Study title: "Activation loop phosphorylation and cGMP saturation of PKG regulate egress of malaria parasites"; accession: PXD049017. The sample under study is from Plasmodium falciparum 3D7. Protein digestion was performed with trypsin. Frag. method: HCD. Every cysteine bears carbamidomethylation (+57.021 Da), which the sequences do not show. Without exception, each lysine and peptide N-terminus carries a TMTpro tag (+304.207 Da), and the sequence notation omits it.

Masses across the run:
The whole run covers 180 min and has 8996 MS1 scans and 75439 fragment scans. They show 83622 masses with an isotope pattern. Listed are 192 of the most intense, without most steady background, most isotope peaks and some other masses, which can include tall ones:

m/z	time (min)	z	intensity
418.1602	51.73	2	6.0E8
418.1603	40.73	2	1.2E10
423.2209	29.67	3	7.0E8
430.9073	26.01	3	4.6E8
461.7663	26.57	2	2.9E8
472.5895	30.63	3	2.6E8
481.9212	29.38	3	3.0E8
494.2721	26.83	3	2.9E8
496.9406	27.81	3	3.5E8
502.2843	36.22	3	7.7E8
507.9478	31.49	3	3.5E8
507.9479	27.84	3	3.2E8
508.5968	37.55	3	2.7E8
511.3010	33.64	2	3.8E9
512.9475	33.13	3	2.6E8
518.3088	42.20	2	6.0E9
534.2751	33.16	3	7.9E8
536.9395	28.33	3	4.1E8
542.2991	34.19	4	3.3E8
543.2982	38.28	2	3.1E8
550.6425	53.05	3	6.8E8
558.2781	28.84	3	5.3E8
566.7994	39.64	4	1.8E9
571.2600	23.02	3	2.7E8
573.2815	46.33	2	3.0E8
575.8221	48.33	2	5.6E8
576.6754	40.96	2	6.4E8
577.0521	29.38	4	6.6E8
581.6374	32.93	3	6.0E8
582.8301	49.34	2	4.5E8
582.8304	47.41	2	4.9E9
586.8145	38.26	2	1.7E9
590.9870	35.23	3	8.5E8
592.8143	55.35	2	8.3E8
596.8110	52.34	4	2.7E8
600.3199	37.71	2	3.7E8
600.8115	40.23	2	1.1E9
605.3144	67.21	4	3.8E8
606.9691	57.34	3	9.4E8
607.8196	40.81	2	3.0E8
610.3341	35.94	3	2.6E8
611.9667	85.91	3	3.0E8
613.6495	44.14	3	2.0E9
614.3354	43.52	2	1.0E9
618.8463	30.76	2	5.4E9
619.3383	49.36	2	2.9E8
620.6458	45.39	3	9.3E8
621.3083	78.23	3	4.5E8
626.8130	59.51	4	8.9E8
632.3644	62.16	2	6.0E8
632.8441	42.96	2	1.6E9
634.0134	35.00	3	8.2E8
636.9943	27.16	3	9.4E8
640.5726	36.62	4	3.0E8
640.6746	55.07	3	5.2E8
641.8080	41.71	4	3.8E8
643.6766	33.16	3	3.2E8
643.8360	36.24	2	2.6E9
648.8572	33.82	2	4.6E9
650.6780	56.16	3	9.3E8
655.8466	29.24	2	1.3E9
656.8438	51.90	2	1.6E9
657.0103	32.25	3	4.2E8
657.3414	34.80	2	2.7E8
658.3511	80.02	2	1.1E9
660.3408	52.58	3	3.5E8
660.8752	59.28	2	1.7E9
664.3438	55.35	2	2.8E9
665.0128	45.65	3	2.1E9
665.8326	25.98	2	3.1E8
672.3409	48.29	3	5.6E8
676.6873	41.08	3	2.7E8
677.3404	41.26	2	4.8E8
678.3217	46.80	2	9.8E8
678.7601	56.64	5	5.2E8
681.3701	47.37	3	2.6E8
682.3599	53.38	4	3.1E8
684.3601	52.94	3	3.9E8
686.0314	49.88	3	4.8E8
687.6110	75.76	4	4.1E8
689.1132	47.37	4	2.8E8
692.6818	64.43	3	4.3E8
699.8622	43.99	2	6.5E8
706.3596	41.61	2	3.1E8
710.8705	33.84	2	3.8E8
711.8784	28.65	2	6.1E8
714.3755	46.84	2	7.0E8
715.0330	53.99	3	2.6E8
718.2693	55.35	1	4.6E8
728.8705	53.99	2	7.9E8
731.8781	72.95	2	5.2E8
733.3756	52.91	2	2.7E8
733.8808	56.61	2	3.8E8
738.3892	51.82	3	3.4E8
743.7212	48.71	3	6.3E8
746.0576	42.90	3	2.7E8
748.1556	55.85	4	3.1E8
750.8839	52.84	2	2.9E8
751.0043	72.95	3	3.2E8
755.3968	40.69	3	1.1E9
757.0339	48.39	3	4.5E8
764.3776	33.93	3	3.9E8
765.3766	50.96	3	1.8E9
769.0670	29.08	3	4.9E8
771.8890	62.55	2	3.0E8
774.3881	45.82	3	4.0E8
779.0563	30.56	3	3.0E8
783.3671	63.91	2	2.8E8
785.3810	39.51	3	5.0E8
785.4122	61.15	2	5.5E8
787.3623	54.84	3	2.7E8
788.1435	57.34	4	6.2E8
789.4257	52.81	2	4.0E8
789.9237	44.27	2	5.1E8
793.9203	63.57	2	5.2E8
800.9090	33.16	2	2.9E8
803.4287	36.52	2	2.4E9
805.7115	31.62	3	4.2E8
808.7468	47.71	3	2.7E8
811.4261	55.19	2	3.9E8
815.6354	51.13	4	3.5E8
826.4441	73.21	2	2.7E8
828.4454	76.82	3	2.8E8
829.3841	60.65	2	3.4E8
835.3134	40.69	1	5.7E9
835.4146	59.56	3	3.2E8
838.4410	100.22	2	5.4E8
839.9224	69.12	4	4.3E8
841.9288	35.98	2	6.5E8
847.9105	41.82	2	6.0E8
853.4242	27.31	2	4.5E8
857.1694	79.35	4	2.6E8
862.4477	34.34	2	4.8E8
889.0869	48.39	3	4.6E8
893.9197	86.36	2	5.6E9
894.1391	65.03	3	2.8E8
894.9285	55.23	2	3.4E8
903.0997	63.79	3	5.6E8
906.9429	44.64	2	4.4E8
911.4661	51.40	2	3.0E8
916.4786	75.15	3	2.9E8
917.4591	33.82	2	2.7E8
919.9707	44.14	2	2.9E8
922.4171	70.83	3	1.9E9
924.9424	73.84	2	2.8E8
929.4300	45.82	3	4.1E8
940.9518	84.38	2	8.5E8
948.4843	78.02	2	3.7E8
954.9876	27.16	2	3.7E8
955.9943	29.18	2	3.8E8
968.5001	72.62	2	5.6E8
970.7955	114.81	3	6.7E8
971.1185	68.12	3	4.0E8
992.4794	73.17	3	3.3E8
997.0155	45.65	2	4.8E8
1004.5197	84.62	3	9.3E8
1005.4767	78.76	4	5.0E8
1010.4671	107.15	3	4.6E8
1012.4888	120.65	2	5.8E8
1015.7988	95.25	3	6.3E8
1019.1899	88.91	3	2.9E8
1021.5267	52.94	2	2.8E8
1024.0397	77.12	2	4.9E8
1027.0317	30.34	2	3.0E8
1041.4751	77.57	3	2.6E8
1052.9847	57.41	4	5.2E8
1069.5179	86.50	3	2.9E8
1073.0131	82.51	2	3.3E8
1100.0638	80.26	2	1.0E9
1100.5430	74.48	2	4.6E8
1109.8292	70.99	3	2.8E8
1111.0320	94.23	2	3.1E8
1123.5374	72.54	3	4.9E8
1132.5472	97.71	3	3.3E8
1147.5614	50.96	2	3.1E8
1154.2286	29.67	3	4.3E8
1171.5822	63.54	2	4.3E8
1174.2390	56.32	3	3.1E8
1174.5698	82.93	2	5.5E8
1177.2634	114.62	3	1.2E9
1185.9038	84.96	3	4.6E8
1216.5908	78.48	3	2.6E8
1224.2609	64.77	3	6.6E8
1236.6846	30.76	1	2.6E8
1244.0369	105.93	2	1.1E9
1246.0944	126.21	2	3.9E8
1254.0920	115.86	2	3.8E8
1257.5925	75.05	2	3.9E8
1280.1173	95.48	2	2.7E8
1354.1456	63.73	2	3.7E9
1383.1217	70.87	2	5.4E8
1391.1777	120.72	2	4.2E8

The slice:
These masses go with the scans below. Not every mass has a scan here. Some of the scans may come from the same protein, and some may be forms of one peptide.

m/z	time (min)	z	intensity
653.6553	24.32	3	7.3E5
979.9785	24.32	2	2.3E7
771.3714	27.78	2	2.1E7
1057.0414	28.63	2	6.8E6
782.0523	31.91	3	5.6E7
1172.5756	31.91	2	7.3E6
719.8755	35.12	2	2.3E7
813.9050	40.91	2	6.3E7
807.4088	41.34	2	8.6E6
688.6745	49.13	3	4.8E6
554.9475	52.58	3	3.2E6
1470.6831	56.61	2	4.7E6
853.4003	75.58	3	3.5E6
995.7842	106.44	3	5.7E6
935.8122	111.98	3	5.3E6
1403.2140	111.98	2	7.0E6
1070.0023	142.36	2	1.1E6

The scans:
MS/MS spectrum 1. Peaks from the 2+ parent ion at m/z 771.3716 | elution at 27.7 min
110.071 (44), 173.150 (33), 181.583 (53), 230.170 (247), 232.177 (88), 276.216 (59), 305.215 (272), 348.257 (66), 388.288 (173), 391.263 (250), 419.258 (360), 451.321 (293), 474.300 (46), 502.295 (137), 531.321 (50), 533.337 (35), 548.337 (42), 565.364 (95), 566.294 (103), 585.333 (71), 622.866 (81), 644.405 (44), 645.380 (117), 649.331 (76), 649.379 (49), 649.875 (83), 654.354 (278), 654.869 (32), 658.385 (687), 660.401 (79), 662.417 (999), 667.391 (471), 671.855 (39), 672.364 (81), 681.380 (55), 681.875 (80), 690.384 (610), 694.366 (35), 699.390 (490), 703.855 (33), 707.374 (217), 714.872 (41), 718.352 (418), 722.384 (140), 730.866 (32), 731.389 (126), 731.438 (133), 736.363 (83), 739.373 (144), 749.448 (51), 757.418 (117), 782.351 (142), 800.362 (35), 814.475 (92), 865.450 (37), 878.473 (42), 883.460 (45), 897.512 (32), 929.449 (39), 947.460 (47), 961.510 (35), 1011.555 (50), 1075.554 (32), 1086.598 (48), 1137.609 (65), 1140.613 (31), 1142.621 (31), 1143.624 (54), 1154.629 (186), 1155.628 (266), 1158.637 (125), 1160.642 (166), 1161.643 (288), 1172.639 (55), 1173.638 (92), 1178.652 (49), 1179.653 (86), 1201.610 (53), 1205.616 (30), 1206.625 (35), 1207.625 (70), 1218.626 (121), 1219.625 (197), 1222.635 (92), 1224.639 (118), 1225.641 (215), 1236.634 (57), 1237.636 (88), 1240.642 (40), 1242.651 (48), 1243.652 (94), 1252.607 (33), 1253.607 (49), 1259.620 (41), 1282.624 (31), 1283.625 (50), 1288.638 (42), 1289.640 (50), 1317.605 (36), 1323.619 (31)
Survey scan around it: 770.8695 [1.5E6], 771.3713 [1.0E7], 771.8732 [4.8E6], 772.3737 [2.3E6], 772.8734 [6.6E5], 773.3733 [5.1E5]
Ions assigned:
intact tag: 305.22
a1: 391.26
b1: 419.26
y1: 451.32
b2-CH4SO: 502.30
y2-NH3: 548.34
y2: 565.36
b2: 566.29
y3-H2O: 644.41
b3-CH4SO: 649.33
y3: 662.42
precursor-H3PO4²⁺: 722.38
y4-H3PO4: 731.44
precursor-CH4SO²⁺: 739.37
b4-H3PO4: 782.35
y5-H3PO4: 878.47
Likeliest peptide: NM(ox)M(ox)S(ph)PNK
Confidence in the match: 99%

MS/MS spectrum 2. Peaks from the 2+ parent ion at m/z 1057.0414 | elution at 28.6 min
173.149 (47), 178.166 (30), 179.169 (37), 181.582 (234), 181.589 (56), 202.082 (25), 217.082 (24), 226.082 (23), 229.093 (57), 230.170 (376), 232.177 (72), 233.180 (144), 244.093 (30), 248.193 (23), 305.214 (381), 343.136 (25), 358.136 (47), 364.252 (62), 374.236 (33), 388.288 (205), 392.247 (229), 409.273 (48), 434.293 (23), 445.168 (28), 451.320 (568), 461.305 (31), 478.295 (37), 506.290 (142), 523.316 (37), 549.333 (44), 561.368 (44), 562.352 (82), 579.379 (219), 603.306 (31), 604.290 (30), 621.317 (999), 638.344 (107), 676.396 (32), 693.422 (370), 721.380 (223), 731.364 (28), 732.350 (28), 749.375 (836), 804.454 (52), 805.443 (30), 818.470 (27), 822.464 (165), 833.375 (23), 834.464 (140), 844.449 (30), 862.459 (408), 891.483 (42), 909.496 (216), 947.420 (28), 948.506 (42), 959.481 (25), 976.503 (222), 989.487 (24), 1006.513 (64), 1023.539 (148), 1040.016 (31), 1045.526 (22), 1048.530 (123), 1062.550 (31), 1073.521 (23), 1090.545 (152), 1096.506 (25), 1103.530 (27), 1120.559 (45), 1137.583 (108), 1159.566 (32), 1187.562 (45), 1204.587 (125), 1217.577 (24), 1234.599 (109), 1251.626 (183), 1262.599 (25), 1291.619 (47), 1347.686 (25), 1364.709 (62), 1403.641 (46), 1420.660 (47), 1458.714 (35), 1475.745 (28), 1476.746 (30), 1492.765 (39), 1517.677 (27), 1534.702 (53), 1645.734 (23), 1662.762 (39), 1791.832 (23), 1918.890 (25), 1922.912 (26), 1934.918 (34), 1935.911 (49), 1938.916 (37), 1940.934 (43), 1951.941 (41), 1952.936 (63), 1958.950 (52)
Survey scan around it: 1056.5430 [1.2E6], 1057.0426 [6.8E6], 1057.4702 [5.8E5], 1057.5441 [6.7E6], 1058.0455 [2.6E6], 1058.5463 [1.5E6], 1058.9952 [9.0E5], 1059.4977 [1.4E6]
Ions assigned:
internal NS: 202.08
internal SE: 217.08
internal NN: 229.09
internal DQ: 244.09
intact tag: 305.21
internal NNN: 343.14
internal NDQ: 358.14
a1: 364.25
b1: 392.25
y1-NH3: 434.29
internal NNSE: 445.17
y1: 451.32
a2: 478.30
b2: 506.29
y2-H2O: 561.37
y2-NH3: 562.35
y2: 579.38
b3-H2O: 603.31
b3-NH3: 604.29
b3: 621.32
y3-NH3: 676.40
y3: 693.42
a4: 721.38
b4-H2O: 731.36
b4-NH3: 732.35
b4: 749.38
y4-H2O: 804.45
y4-NH3: 805.44
y4: 822.46
a5: 834.46
b5-H2O: 844.45
b5: 862.46
y5-H2O: 891.48
y5: 909.50
a6: 948.51
b6-NH3: 959.48
b6: 976.50
y6-NH3: 1006.51
y6: 1023.54
precursor-NH3²⁺: 1048.53
a7: 1062.55
b7-NH3: 1073.52
b7: 1090.55
y7-NH3: 1120.56
y7: 1137.58
b8-NH3: 1187.56
b8: 1204.59
y8-NH3: 1234.60
y8: 1251.63
b9: 1291.62
y9-NH3: 1347.69
y9: 1364.71
b10-NH3: 1403.64
b10: 1420.66
y10-NH3: 1475.75
y10-NH3+i: 1476.75
y10: 1492.77
b11-NH3: 1517.68
b11: 1534.70
b12-NH3: 1645.73
b12: 1662.76
Likeliest peptide: SNDQINNNSENQK
Confidence in the match: 99%

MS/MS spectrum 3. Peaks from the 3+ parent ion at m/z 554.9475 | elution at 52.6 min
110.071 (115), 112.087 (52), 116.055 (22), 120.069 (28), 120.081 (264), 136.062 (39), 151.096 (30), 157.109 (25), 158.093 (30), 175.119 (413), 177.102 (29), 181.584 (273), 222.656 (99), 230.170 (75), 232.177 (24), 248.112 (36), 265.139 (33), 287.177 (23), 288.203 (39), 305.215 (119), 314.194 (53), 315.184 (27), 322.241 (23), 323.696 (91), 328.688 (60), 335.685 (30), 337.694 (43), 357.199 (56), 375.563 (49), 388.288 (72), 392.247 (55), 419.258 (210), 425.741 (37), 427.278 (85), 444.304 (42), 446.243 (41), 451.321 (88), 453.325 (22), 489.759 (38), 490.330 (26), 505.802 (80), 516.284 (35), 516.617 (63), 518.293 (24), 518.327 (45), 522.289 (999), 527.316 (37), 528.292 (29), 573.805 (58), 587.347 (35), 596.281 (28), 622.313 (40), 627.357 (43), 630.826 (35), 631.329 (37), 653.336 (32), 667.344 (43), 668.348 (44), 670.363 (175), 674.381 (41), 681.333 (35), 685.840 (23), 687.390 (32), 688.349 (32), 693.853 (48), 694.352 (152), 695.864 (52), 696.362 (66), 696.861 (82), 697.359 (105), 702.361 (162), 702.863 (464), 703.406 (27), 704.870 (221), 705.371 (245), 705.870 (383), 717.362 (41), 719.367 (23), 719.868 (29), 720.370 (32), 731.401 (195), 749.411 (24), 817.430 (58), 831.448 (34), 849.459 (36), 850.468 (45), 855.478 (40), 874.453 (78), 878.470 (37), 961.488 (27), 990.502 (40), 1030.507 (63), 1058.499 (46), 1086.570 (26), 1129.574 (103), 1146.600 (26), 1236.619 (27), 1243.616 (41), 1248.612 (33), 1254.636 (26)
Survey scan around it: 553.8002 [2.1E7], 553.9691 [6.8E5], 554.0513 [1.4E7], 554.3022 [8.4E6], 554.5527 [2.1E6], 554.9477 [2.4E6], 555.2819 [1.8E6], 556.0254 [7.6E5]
Ions assigned:
imm. R-NH3: 112.09
imm. F: 120.08
y1-H2O: 157.11
y1-NH3: 158.09
y1: 175.12
y3²⁺: 222.66
y4²⁺: 287.18
intact tag: 305.22
y2-NH3: 314.19
y5-NH3²⁺: 335.69
b1: 419.26
y3-NH3: 427.28
y3: 444.30
y7²⁺: 446.24
y8²⁺: 489.76
a2: 490.33
b2: 518.33
precursor-H3PO4³⁺: 522.29
y10-H3PO4²⁺: 573.81
b3-H3PO4: 587.35
y5-NH3: 670.36
b4-H3PO4: 674.38
y5: 687.39
b5-H3PO4: 731.40
y6-NH3: 817.43
y7-NH3: 874.45
b6-H3PO4: 878.47
y8-NH3: 961.49
y10-H3PO4: 1146.60
Likeliest peptide: NVS(ph)SGFNEIRR
Confidence in the match: 98%

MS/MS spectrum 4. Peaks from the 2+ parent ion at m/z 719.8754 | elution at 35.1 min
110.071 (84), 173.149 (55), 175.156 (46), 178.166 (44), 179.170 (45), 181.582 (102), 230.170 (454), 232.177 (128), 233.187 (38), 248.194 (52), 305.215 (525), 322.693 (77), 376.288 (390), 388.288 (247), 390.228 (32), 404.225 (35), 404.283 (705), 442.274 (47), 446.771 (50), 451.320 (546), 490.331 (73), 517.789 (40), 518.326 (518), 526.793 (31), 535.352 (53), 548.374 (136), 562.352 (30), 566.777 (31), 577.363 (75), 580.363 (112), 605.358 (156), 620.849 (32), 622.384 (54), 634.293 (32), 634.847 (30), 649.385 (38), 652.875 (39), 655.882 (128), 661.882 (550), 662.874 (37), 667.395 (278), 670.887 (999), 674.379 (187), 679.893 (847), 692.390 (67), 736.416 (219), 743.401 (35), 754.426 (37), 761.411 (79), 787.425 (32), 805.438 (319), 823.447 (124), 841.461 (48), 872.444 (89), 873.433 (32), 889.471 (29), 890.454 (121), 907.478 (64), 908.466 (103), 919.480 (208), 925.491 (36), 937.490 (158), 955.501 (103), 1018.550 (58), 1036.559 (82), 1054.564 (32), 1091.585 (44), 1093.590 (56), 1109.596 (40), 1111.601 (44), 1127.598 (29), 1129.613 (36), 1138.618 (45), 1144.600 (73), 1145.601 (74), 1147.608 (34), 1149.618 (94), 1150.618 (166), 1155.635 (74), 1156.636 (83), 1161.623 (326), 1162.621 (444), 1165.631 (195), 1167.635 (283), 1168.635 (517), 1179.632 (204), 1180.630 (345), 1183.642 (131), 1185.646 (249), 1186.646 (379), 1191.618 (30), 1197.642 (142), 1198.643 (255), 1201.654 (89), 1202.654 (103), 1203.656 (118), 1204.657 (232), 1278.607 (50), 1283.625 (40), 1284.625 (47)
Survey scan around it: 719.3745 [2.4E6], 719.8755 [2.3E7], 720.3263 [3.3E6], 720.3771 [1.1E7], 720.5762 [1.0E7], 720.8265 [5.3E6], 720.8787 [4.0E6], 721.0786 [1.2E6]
Ions assigned:
intact tag: 305.22
a1: 376.29
b1: 404.28
y1: 451.32
a2: 490.33
b2: 518.33
y2-H2O: 562.35
a3: 577.36
y2: 580.36
b3: 605.36
y3-H2O: 649.39
y3: 667.40
precursor-H3PO4²⁺: 670.89
b4-H3PO4: 674.38
y4-H3PO4: 736.42
b5-H3PO4: 761.41
y5-H3PO4: 823.45
b6-H3PO4: 890.45
y6-H3PO4: 937.49
Likeliest peptide: VNSS(ph)SEK
Confidence in the match: 80%
Other contenders: VNSSS(ph)EK [20%]

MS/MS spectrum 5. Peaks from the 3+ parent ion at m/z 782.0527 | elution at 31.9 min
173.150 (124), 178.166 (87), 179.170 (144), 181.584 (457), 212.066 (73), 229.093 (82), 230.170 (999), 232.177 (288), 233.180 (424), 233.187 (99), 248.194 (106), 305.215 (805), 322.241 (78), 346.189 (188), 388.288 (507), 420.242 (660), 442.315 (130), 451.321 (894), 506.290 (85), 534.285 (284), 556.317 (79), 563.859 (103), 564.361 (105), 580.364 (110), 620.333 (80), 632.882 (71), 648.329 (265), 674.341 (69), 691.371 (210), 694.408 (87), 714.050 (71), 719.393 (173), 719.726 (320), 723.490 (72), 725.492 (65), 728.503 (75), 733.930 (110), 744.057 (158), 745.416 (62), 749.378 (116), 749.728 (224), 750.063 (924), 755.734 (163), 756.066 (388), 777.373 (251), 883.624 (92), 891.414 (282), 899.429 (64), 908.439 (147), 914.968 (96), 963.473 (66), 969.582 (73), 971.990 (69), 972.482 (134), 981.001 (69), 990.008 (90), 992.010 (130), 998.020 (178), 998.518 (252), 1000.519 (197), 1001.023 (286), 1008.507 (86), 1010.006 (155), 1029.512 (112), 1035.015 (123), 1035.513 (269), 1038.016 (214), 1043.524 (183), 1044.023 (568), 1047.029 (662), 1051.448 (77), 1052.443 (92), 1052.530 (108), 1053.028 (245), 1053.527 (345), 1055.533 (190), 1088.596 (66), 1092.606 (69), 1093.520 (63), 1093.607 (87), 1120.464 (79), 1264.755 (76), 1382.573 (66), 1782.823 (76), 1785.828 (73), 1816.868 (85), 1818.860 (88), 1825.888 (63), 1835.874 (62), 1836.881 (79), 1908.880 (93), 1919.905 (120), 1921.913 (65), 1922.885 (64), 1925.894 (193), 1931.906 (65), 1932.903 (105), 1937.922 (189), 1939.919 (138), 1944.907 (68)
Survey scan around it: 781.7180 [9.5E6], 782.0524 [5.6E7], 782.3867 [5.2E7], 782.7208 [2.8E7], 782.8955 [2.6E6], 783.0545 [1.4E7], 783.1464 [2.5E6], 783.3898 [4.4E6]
Ions assigned:
intact tag: 305.22
b1: 420.24
y2²⁺: 442.32
y1: 451.32
a2: 506.29
b2: 534.29
y4²⁺: 563.86
y4²⁺+i: 564.36
a3: 620.33
b3: 648.33
a4: 749.38
b4: 777.37
y2: 883.62
b5: 891.41
b6: 1051.45
b6+i: 1052.44
b7-H3PO4: 1120.46
Likeliest peptide: DNNENCS(ph)NEKK
Confidence in the match: 99%

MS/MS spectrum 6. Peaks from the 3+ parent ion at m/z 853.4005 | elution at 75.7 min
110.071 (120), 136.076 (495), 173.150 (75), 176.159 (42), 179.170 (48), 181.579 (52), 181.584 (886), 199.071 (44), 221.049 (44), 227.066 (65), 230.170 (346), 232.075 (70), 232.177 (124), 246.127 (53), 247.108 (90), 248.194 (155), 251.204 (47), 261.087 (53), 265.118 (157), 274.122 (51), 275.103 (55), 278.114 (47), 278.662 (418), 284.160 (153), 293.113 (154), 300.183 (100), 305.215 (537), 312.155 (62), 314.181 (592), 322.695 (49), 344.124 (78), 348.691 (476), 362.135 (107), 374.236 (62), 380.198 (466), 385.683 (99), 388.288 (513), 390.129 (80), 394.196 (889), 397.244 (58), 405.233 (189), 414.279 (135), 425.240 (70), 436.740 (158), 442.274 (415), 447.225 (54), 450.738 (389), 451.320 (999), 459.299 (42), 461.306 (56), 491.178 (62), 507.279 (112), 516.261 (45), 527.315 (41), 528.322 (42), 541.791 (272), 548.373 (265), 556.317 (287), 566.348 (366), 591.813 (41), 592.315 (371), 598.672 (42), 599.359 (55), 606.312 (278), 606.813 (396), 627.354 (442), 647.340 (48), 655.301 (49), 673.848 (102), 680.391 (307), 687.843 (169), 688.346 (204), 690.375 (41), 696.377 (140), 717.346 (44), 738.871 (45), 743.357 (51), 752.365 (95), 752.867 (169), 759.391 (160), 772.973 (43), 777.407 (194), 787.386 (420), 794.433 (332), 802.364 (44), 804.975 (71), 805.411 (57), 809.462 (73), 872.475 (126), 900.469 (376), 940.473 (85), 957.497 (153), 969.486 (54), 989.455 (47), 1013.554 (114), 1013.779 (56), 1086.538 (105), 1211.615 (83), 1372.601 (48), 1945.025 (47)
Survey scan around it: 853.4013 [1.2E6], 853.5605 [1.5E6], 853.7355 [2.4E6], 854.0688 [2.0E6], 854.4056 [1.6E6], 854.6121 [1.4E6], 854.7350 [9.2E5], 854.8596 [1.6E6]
Ions assigned:
imm. H: 110.07
imm. Y: 136.08
internal AC: 232.08
internal CL-CO: 246.13
internal EY-CO: 265.12
internal CL: 274.12
internal EY-H2O: 275.10
internal YN: 278.11
b2²⁺: 278.66
internal EY: 293.11
intact tag: 305.22
b3²⁺: 314.18
b4-NH3²⁺: 385.68
b4²⁺: 394.20
a1: 414.28
b1: 442.27
b5²⁺: 450.74
y1: 451.32
b6²⁺: 507.28
a2: 528.32
b7-H3PO4²⁺: 541.79
b2: 556.32
y2: 566.35
a3: 599.36
b8-H3PO4²⁺: 606.31
b8-H3PO4²⁺+i: 606.81
b3: 627.35
b8²⁺: 655.30
y3: 680.39
b9-H3PO4²⁺: 687.84
b9-H3PO4²⁺+i: 688.35
b10-H3PO4²⁺: 752.37
b10-H3PO4²⁺+i: 752.87
a4: 759.39
y4-NH3: 777.41
b4: 787.39
y4: 794.43
a5: 872.48
b5: 900.47
y5-NH3: 940.47
y5: 957.50
b6: 1013.55
y6: 1086.54
b8-H3PO4: 1211.62
Likeliest peptide: HNACLIS(ph)EYEYNNDK
Confidence in the match: 99%

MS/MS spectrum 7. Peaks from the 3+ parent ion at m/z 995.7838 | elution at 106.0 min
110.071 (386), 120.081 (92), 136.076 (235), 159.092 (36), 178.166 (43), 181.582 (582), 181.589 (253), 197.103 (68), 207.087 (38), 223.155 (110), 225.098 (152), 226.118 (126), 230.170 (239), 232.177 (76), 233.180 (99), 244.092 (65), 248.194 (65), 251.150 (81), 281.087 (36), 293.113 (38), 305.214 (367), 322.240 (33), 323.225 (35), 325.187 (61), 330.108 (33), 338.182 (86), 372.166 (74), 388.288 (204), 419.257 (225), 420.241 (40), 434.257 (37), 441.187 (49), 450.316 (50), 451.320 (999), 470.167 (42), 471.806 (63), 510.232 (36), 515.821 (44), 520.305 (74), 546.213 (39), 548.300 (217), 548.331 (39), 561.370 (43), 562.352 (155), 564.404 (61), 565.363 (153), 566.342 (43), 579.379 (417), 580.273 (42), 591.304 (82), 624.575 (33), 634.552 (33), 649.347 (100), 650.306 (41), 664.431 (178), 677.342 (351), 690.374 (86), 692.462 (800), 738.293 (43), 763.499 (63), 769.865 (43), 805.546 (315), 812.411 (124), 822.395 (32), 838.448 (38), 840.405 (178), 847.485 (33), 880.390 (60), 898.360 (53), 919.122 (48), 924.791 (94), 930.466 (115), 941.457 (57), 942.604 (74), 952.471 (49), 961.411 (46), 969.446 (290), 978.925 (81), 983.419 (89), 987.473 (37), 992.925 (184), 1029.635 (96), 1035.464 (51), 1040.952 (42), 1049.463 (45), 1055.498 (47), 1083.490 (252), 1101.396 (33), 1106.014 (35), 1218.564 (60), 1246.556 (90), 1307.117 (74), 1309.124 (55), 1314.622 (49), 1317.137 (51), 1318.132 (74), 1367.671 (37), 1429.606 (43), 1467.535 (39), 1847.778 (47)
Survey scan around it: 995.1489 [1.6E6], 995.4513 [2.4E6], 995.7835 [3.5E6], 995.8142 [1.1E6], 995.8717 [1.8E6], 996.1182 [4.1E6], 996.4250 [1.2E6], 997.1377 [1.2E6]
Ions assigned: none
Likeliest peptide: no peptide assigned

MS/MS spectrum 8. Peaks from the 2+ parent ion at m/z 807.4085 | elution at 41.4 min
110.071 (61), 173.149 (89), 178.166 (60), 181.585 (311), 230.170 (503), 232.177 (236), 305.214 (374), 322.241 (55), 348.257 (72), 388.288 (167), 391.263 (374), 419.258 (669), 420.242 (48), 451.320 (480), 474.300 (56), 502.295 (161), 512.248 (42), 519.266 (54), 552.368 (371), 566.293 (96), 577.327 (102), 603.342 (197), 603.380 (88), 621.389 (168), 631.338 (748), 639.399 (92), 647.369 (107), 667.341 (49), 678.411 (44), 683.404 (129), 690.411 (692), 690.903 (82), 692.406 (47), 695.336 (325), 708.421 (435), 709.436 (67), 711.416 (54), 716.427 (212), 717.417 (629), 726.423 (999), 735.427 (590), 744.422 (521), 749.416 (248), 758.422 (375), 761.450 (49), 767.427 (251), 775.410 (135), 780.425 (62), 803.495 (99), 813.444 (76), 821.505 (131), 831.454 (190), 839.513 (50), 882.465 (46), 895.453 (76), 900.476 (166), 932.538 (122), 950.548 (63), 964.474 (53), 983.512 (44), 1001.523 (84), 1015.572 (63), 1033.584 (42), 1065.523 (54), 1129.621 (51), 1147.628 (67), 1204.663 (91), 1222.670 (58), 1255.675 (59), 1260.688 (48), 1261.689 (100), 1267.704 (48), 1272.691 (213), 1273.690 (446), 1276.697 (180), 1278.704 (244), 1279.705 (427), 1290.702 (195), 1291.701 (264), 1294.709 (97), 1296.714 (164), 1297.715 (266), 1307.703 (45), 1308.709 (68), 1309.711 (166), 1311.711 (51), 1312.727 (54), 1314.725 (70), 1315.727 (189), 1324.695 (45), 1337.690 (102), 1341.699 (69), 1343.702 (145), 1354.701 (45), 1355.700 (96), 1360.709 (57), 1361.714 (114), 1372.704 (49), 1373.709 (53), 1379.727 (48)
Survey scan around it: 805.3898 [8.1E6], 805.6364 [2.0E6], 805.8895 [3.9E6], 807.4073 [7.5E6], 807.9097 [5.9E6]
Ions assigned:
intact tag: 305.21
a1: 391.26
b1: 419.26
y1: 451.32
b2-CH4SO: 502.30
y2: 552.37
b2: 566.29
y3-H3PO4: 621.39
b3-CH4SO: 631.34
a3: 667.34
b3: 695.34
y4-H3PO4: 708.42
b4-CH4SO: 744.42
precursor-H3PO4²⁺: 758.42
precursor-CH4SO²⁺: 775.41
y5-H3PO4: 821.51
b5-CH4SO: 831.45
b5: 895.45
y6-H3PO4: 950.55
b6-H3PO4: 964.47
b7-H3PO4: 1065.52
Likeliest peptide: NM(ox)EISS(ph)TK
Confidence in the match: 75%
Other contenders: NM(ox)EIS(ph)STK [20%]

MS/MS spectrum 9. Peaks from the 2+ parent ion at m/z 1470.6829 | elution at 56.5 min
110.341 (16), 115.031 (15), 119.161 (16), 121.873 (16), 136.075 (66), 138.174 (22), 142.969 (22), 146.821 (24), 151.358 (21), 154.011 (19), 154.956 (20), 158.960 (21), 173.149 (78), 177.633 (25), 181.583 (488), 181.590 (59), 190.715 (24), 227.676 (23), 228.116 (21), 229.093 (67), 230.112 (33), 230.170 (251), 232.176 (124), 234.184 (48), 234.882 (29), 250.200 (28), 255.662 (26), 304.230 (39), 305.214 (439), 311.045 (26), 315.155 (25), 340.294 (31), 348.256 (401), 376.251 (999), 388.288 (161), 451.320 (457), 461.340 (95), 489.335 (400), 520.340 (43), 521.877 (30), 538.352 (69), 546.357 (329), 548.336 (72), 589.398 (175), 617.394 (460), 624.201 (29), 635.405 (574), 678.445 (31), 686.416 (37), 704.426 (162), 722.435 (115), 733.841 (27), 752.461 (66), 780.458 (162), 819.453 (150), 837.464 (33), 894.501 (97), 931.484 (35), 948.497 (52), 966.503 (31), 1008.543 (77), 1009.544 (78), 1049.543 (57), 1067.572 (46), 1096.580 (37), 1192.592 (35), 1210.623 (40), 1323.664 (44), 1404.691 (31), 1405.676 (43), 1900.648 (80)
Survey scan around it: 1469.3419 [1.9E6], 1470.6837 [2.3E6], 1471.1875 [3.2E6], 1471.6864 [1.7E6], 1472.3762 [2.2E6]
Ions assigned:
imm. Y: 136.08
internal NN: 229.09
intact tag: 305.21
a1: 348.26
b1: 376.25
y1: 451.32
a2: 461.34
b2: 489.34
y2-H2O: 520.34
y2: 538.35
b3: 546.36
a4: 589.40
b4: 617.39
y3: 635.41
y4-H2O: 704.43
y4: 722.44
a5: 752.46
b5: 780.46
y5-H2O: 819.45
y5: 837.46
b6: 894.50
y6-H2O: 948.50
y6: 966.50
b7: 1008.54
b7+i: 1009.54
y7-H3PO4: 1049.54
b9-NH3: 1192.59
b10: 1323.66
y10-H3PO4: 1405.68
Likeliest peptide: AIGAYNNSNNNNNQT(ph)EDSPSK
Confidence in the match: 90%
Other contenders: AIGAYNNSNNNNNQTEDS(ph)PSK [5%]

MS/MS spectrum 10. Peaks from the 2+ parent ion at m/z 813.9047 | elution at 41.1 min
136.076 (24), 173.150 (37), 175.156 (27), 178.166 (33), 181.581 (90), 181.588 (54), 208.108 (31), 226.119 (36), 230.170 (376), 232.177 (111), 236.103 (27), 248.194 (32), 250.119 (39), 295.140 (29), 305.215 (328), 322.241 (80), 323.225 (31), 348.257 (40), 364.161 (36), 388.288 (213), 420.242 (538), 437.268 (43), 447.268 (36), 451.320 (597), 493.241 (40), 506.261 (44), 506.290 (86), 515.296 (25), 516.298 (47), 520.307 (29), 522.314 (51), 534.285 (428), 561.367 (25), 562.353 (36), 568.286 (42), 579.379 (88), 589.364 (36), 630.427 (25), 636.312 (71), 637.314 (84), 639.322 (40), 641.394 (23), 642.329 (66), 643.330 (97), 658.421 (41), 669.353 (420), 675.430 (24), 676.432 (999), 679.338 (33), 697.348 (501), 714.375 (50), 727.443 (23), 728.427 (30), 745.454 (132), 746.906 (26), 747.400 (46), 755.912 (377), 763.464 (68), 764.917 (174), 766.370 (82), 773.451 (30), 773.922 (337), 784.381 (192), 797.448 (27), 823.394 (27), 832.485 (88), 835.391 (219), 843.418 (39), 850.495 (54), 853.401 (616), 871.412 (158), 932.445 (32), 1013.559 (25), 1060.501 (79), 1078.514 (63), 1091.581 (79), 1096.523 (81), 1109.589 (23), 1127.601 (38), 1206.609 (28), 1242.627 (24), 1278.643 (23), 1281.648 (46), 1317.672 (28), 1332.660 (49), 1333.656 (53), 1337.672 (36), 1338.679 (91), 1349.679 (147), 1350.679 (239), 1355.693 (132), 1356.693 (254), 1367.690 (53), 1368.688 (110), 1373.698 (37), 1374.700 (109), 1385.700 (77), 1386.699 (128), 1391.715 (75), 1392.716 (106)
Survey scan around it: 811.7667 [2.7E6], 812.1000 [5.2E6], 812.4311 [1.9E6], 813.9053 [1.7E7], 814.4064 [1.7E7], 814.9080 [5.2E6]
Ions assigned:
imm. Y: 136.08
internal PQ: 226.12
intact tag: 305.22
b1: 420.24
y1: 451.32
a2: 506.29
b2: 534.29
y2-H2O: 561.37
y2-NH3: 562.35
y2: 579.38
y3-H2O: 658.42
a3: 669.35
y3: 676.43
b3-H2O: 679.34
b3: 697.35
y4-H3PO4: 745.45
precursor-H3PO4²⁺: 764.92
b4-H2O: 766.37
b4: 784.38
y5-H3PO4: 832.49
b5-H3PO4: 853.40
b7-H3PO4: 1078.51
y7-H3PO4: 1109.59
Likeliest peptide: DNYSS(ph)PQK
Confidence in the match: 98%

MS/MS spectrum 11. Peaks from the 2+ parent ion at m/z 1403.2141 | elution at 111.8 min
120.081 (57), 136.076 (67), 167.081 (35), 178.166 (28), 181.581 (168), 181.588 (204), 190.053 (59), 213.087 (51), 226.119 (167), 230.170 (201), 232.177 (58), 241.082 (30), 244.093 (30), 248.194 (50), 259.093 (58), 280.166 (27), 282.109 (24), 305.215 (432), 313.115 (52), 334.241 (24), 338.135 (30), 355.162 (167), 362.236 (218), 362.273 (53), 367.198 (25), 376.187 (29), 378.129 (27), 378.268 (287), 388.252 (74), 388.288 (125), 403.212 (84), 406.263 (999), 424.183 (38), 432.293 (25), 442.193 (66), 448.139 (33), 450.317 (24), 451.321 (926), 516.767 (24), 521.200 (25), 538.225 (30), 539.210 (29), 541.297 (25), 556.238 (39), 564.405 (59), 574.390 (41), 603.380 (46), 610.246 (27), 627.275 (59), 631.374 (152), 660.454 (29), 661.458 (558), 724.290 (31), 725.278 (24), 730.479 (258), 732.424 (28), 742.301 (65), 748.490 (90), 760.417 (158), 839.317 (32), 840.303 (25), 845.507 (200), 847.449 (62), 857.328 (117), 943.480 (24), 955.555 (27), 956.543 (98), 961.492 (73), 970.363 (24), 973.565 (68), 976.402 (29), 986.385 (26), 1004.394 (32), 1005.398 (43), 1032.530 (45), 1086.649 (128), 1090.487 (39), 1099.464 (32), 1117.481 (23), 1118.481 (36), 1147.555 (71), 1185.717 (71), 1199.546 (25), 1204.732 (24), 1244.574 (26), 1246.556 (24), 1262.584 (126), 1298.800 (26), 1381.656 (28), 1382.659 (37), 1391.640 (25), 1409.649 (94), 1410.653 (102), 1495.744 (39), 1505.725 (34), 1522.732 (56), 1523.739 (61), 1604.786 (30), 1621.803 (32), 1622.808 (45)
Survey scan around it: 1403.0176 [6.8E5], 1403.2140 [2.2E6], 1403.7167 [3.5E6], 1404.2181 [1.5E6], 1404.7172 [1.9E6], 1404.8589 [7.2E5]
Ions assigned:
imm. F: 120.08
internal PQ: 226.12
internal QD: 244.09
intact tag: 305.22
internal PQE: 355.16
internal DFI: 376.19
internal DDF: 378.13
a1: 378.27
b1: 406.26
internal PQES: 442.19
y1: 451.32
internal PQESN: 556.24
y2: 564.41
a3: 603.38
internal PQESNA: 627.28
b3: 631.37
y3: 661.46
y4-H3PO4: 730.48
a4: 732.42
b4: 760.42
y5-H3PO4: 845.51
b5: 847.45
y5: 943.48
b6: 961.49
y6-H3PO4: 973.57
b7: 1032.53
y7-H3PO4: 1086.65
b8: 1147.56
y8-H3PO4: 1185.72
b9-H2O: 1244.57
b9: 1262.58
y9-H3PO4: 1298.80
a10: 1381.66
a10+i: 1382.66
b10-H2O: 1391.64
b10: 1409.65
b10+i: 1410.65
b11: 1522.73
b11+i: 1523.74
b12-NH3: 1604.79
b12: 1621.80
b12+i: 1622.81
Likeliest peptide: TPQESNADDFIVIQDS(ph)PIK
Confidence in the match: 99%

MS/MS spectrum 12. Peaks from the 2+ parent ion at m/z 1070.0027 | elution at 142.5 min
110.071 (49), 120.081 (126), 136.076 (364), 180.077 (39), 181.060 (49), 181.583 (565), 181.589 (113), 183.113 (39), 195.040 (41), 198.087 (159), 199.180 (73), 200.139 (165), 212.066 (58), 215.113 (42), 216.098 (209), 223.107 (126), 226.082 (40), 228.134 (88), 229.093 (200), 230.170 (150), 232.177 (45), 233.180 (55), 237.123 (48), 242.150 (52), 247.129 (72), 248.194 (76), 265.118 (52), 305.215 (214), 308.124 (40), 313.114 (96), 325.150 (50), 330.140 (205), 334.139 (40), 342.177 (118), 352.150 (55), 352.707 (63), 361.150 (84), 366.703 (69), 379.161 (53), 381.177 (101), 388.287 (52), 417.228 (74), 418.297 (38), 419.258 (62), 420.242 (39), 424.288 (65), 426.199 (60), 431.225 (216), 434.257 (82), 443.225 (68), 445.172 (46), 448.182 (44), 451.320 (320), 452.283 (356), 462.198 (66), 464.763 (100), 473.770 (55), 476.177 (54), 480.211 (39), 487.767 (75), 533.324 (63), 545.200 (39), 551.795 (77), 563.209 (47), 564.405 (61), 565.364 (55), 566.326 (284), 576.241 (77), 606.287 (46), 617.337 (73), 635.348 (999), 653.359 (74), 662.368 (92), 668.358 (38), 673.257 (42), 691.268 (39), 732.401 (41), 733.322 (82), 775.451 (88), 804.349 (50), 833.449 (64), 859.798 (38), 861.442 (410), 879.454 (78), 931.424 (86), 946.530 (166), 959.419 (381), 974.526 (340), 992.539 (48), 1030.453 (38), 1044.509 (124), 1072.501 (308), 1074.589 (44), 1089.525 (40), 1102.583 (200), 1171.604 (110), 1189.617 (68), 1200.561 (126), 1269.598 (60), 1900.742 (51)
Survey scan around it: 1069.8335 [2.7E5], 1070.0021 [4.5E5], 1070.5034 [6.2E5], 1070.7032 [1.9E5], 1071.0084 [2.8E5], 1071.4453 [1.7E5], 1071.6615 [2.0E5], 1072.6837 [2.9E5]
Ions assigned:
imm. F: 120.08
imm. Y: 136.08
y2: 247.13
intact tag: 305.22
internal TNN: 330.14
internal SYT-H2O: 334.14
internal NNI: 342.18
internal SYT: 352.15
internal QSY-H2O: 361.15
internal QSY: 379.16
a1: 424.29
internal TNNI: 443.23
b1: 452.28
internal QSYT: 480.21
b2: 566.33
b3-H3PO4: 635.35
b4-H3PO4: 732.40
b3: 733.32
b5-H3PO4: 861.44
a5: 931.42
b5: 959.42
b6-H3PO4: 974.53
a6: 1044.51
b6: 1072.50
b7-H3PO4: 1102.58
b8-H3PO4: 1189.62
b7: 1200.56
Likeliest peptide: FNS(ph)PEIQSYTNNILD
Confidence in the match: 99%

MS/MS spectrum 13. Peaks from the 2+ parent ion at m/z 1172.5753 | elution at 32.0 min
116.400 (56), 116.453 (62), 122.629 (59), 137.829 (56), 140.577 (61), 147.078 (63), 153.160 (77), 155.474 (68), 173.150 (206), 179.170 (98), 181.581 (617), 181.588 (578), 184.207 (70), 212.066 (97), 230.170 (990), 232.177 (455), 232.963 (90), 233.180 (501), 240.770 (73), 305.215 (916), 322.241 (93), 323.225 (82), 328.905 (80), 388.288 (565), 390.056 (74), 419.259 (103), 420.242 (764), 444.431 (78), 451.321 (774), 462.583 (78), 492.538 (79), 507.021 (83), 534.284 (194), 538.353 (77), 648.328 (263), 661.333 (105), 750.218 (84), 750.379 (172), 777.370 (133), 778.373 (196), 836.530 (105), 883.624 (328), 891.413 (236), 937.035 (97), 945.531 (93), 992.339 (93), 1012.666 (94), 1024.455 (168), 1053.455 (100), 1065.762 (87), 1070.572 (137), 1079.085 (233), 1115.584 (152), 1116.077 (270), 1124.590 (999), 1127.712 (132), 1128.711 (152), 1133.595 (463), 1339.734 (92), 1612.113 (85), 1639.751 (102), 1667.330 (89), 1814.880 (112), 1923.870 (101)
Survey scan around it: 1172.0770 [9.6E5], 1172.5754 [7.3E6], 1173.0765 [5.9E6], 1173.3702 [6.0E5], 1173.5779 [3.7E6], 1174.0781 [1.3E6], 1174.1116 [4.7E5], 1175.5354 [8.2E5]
The same neutral mass as scan 5, at another charge and at about the same time. Shared peaks include that scan's b1, b2, b3, b4, b5, y1 and y2.
Ions assigned:
intact tag: 305.22
b1: 420.24
y1: 451.32
b2: 534.28
b3: 648.33
b4: 777.37
y2: 883.62
b5: 891.41
y3: 1012.67
Likeliest peptide: DNNENCS(ph)NEKK
Confidence in the match: 99%

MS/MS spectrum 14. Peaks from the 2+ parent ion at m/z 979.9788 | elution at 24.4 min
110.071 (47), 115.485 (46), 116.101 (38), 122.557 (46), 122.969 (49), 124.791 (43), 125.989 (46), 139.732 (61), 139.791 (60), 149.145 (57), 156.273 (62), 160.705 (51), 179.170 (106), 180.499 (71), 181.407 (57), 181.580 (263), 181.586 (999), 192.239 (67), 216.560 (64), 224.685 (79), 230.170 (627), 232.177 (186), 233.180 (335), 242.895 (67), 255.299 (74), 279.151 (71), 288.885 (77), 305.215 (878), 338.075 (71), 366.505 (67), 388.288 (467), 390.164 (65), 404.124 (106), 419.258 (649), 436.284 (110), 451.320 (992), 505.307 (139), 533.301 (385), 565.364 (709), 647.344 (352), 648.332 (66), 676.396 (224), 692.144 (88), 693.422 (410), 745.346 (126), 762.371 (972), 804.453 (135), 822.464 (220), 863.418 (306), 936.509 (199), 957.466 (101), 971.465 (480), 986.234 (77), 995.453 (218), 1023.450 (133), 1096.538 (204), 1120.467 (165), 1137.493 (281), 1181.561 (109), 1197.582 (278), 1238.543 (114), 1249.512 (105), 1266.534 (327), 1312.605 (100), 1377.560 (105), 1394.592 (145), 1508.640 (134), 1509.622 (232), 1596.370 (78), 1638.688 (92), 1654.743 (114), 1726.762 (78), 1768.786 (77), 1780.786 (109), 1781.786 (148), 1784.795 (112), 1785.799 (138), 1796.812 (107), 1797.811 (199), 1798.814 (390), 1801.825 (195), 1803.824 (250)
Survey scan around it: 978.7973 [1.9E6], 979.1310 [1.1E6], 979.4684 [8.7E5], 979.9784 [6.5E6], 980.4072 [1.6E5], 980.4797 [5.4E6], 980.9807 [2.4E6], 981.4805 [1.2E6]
Ions assigned:
intact tag: 305.22
internal CNE: 404.12
b1: 419.26
y1: 451.32
a2: 505.31
b2: 533.30
y2: 565.36
b3: 647.34
y3-NH3: 676.40
y3: 693.42
b4-NH3: 745.35
b4: 762.37
y4-H2O: 804.45
y4: 822.46
b5: 863.42
y5: 936.51
precursor-NH3²⁺: 971.47
a6: 995.45
b6: 1023.45
y6: 1096.54
b7-NH3: 1120.47
b7: 1137.49
y7: 1197.58
a8: 1238.54
b8-NH3: 1249.51
b8: 1266.53
y8: 1312.61
b9-NH3: 1377.56
b9: 1394.59
b10: 1508.64
Likeliest peptide: NNNDTCNEQNK
Confidence in the match: 99%

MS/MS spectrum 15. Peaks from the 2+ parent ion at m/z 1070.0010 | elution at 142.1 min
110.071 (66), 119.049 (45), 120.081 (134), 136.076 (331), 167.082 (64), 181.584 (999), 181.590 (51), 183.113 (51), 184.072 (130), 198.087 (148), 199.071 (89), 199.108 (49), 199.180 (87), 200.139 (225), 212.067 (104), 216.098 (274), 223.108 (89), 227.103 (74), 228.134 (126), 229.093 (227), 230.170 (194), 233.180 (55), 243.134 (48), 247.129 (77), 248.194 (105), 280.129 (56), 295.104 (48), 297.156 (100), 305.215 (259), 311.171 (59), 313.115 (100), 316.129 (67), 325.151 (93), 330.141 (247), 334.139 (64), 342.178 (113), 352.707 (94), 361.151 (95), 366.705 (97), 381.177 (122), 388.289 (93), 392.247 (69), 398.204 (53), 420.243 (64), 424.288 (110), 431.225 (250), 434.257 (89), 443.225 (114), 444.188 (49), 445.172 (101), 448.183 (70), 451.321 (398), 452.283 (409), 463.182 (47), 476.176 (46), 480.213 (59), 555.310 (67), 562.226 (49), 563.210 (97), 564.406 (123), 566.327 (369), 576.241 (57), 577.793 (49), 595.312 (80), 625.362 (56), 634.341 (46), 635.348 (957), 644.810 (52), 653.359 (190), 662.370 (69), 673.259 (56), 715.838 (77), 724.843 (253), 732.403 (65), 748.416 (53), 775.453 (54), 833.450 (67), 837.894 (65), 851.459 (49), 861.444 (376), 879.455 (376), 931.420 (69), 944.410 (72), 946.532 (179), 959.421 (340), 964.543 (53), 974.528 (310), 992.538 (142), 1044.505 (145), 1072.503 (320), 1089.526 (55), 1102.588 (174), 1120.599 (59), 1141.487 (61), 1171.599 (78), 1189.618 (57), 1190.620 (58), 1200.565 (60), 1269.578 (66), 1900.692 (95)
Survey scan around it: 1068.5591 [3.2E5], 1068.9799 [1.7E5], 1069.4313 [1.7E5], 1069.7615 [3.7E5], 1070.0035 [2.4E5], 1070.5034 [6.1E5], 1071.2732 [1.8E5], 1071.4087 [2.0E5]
Same precursor as scan 12 and at about the same time. The peaks in common include that scan's b1, b2, b5, b6, b7 and y2.
Ions assigned:
imm. F: 120.08
imm. Y: 136.08
y2: 247.13
intact tag: 305.22
internal TNN: 330.14
internal NNI: 342.18
a1: 424.29
internal TNNI: 443.23
b1: 452.28
internal QSYT: 480.21
b2: 566.33
b3-H3PO4: 635.35
b4-H3PO4: 732.40
b5-H3PO4: 861.44
a5: 931.42
b5: 959.42
b6-H3PO4: 974.53
a6: 1044.51
b6: 1072.50
b7-H3PO4: 1102.59
b8-H3PO4: 1189.62
b8-H3PO4+i: 1190.62
b7: 1200.57
b8-H2O: 1269.58
Likeliest peptide: FNS(ph)PEIQSYTNNILD
Confidence in the match: 99%

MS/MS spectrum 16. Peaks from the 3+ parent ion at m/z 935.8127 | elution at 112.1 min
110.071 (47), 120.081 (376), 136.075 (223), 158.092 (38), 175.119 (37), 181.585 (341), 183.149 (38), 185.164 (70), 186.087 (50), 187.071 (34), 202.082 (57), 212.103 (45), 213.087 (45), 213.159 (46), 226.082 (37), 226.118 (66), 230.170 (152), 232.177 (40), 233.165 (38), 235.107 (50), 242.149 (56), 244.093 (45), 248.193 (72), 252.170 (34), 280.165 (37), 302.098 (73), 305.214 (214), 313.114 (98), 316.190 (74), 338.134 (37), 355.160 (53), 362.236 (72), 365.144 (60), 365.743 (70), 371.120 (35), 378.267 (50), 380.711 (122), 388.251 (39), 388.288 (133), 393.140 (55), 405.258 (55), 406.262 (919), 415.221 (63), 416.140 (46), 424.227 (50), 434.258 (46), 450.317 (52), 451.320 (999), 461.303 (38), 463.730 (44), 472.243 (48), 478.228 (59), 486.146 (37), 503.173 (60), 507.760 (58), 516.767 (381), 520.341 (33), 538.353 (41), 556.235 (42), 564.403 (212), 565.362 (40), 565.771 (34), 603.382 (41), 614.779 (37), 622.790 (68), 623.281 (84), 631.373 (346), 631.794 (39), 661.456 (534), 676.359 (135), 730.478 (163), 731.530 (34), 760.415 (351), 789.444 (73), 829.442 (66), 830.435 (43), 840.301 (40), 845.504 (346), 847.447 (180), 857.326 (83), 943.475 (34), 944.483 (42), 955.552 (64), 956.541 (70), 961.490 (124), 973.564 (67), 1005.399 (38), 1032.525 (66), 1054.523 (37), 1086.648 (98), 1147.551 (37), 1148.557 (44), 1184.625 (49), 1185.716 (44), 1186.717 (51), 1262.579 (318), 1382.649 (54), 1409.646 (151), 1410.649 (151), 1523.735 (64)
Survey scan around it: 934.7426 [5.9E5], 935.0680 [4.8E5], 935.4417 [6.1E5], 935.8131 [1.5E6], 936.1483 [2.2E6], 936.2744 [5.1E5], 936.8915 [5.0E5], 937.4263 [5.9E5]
Same neutral mass as scan 11, in a different charge state and at about the same time. The peaks in common include scan 11's b7, b8, b9, b10, y1, y2, y3 and y5.
Ions assigned:
imm. F: 120.08
internal NA-CO: 158.09
internal IV-CO: 185.16
internal NA: 186.09
internal AD: 187.07
internal SN: 202.08
internal IV: 213.16
internal PQ: 226.12
internal IQ: 242.15
internal QD: 244.09
internal ADD: 302.10
intact tag: 305.21
internal PQE: 355.16
y4-H3PO4²⁺: 365.74
a1: 378.27
b1: 406.26
internal NADD: 416.14
y1: 451.32
y5-NH3²⁺: 463.73
y5²⁺: 472.24
internal PQESN: 556.24
y2: 564.40
a3: 603.38
b3: 631.37
y3: 661.46
y4-H3PO4: 730.48
b4: 760.42
b5-H2O: 829.44
y5-H3PO4: 845.50
b5: 847.45
y5: 943.48
b6: 961.49
y6-H3PO4: 973.56
b7: 1032.53
y7-H3PO4: 1086.65
b8: 1147.55
b8+i: 1148.56
y7: 1184.63
y8-H3PO4: 1185.72
y8-H3PO4+i: 1186.72
b9: 1262.58
b10: 1409.65
b10+i: 1410.65
Likeliest peptide: TPQESNADDFIVIQDS(ph)PIK
Confidence in the match: 99%

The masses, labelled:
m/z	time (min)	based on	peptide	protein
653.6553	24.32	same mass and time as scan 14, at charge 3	NNNDTCNEQNK	N-acetyltransferase, GNAT family, putative (Q8IL96)
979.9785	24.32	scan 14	NNNDTCNEQNK	N-acetyltransferase, GNAT family, putative (Q8IL96)
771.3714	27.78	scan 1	NM(ox)M(ox)S(ph)PNK	CDT1-like protein, putative (A0A5K1K996)
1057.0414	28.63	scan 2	SNDQINNNSENQK	N-acetyltransferase, GNAT family, putative (Q8IL96)
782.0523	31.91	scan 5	DNNENCS(ph)NEKK	N-acetyltransferase, GNAT family, putative (Q8IL96)
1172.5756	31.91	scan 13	DNNENCS(ph)NEKK	N-acetyltransferase, GNAT family, putative (Q8IL96)
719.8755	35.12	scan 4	VNSS(ph)SEK (site uncertain)	CDT1-like protein, putative (A0A5K1K996)
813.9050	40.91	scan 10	DNYSS(ph)PQK	CDT1-like protein, putative (A0A5K1K996)
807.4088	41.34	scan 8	NM(ox)EISS(ph)TK (site uncertain)	CDT1-like protein, putative (A0A5K1K996)
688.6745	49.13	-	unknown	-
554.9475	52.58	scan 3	NVS(ph)SGFNEIRR	N-acetyltransferase, GNAT family, putative (Q8IL96)
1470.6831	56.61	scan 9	AIGAYNNSNNNNNQT(ph)EDSPSK (site uncertain)	CDT1-like protein, putative (A0A5K1K996)
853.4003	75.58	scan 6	HNACLIS(ph)EYEYNNDK	CDT1-like protein, putative (A0A5K1K996)
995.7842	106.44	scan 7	unknown	-
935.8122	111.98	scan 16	TPQESNADDFIVIQDS(ph)PIK	CDT1-like protein, putative (A0A5K1K996)
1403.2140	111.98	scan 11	TPQESNADDFIVIQDS(ph)PIK	CDT1-like protein, putative (A0A5K1K996)
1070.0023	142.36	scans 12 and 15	FNS(ph)PEIQSYTNNILD	N-acetyltransferase, GNAT family, putative (Q8IL96)

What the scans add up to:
- Scans 1, 4, 6, 8, 9, 10, 11 and 16: 7 peptides of CDT1-like protein, putative (PF3D7_1343300, A0A5K1K996). These scans cover residues 28-35, 150-156, 283-297, 328-335, 425-431, 719-737 and 775-795 of its 982 residues.
- Scans 2, 3, 5, 12, 13, 14 and 15: 5 peptides of N-acetyltransferase, GNAT family, putative (PF3D7_1437000, Q8IL96). These scans cover residues 288-300, 321-331, 365-375, 396-406 and 530-544 of its 544 residues.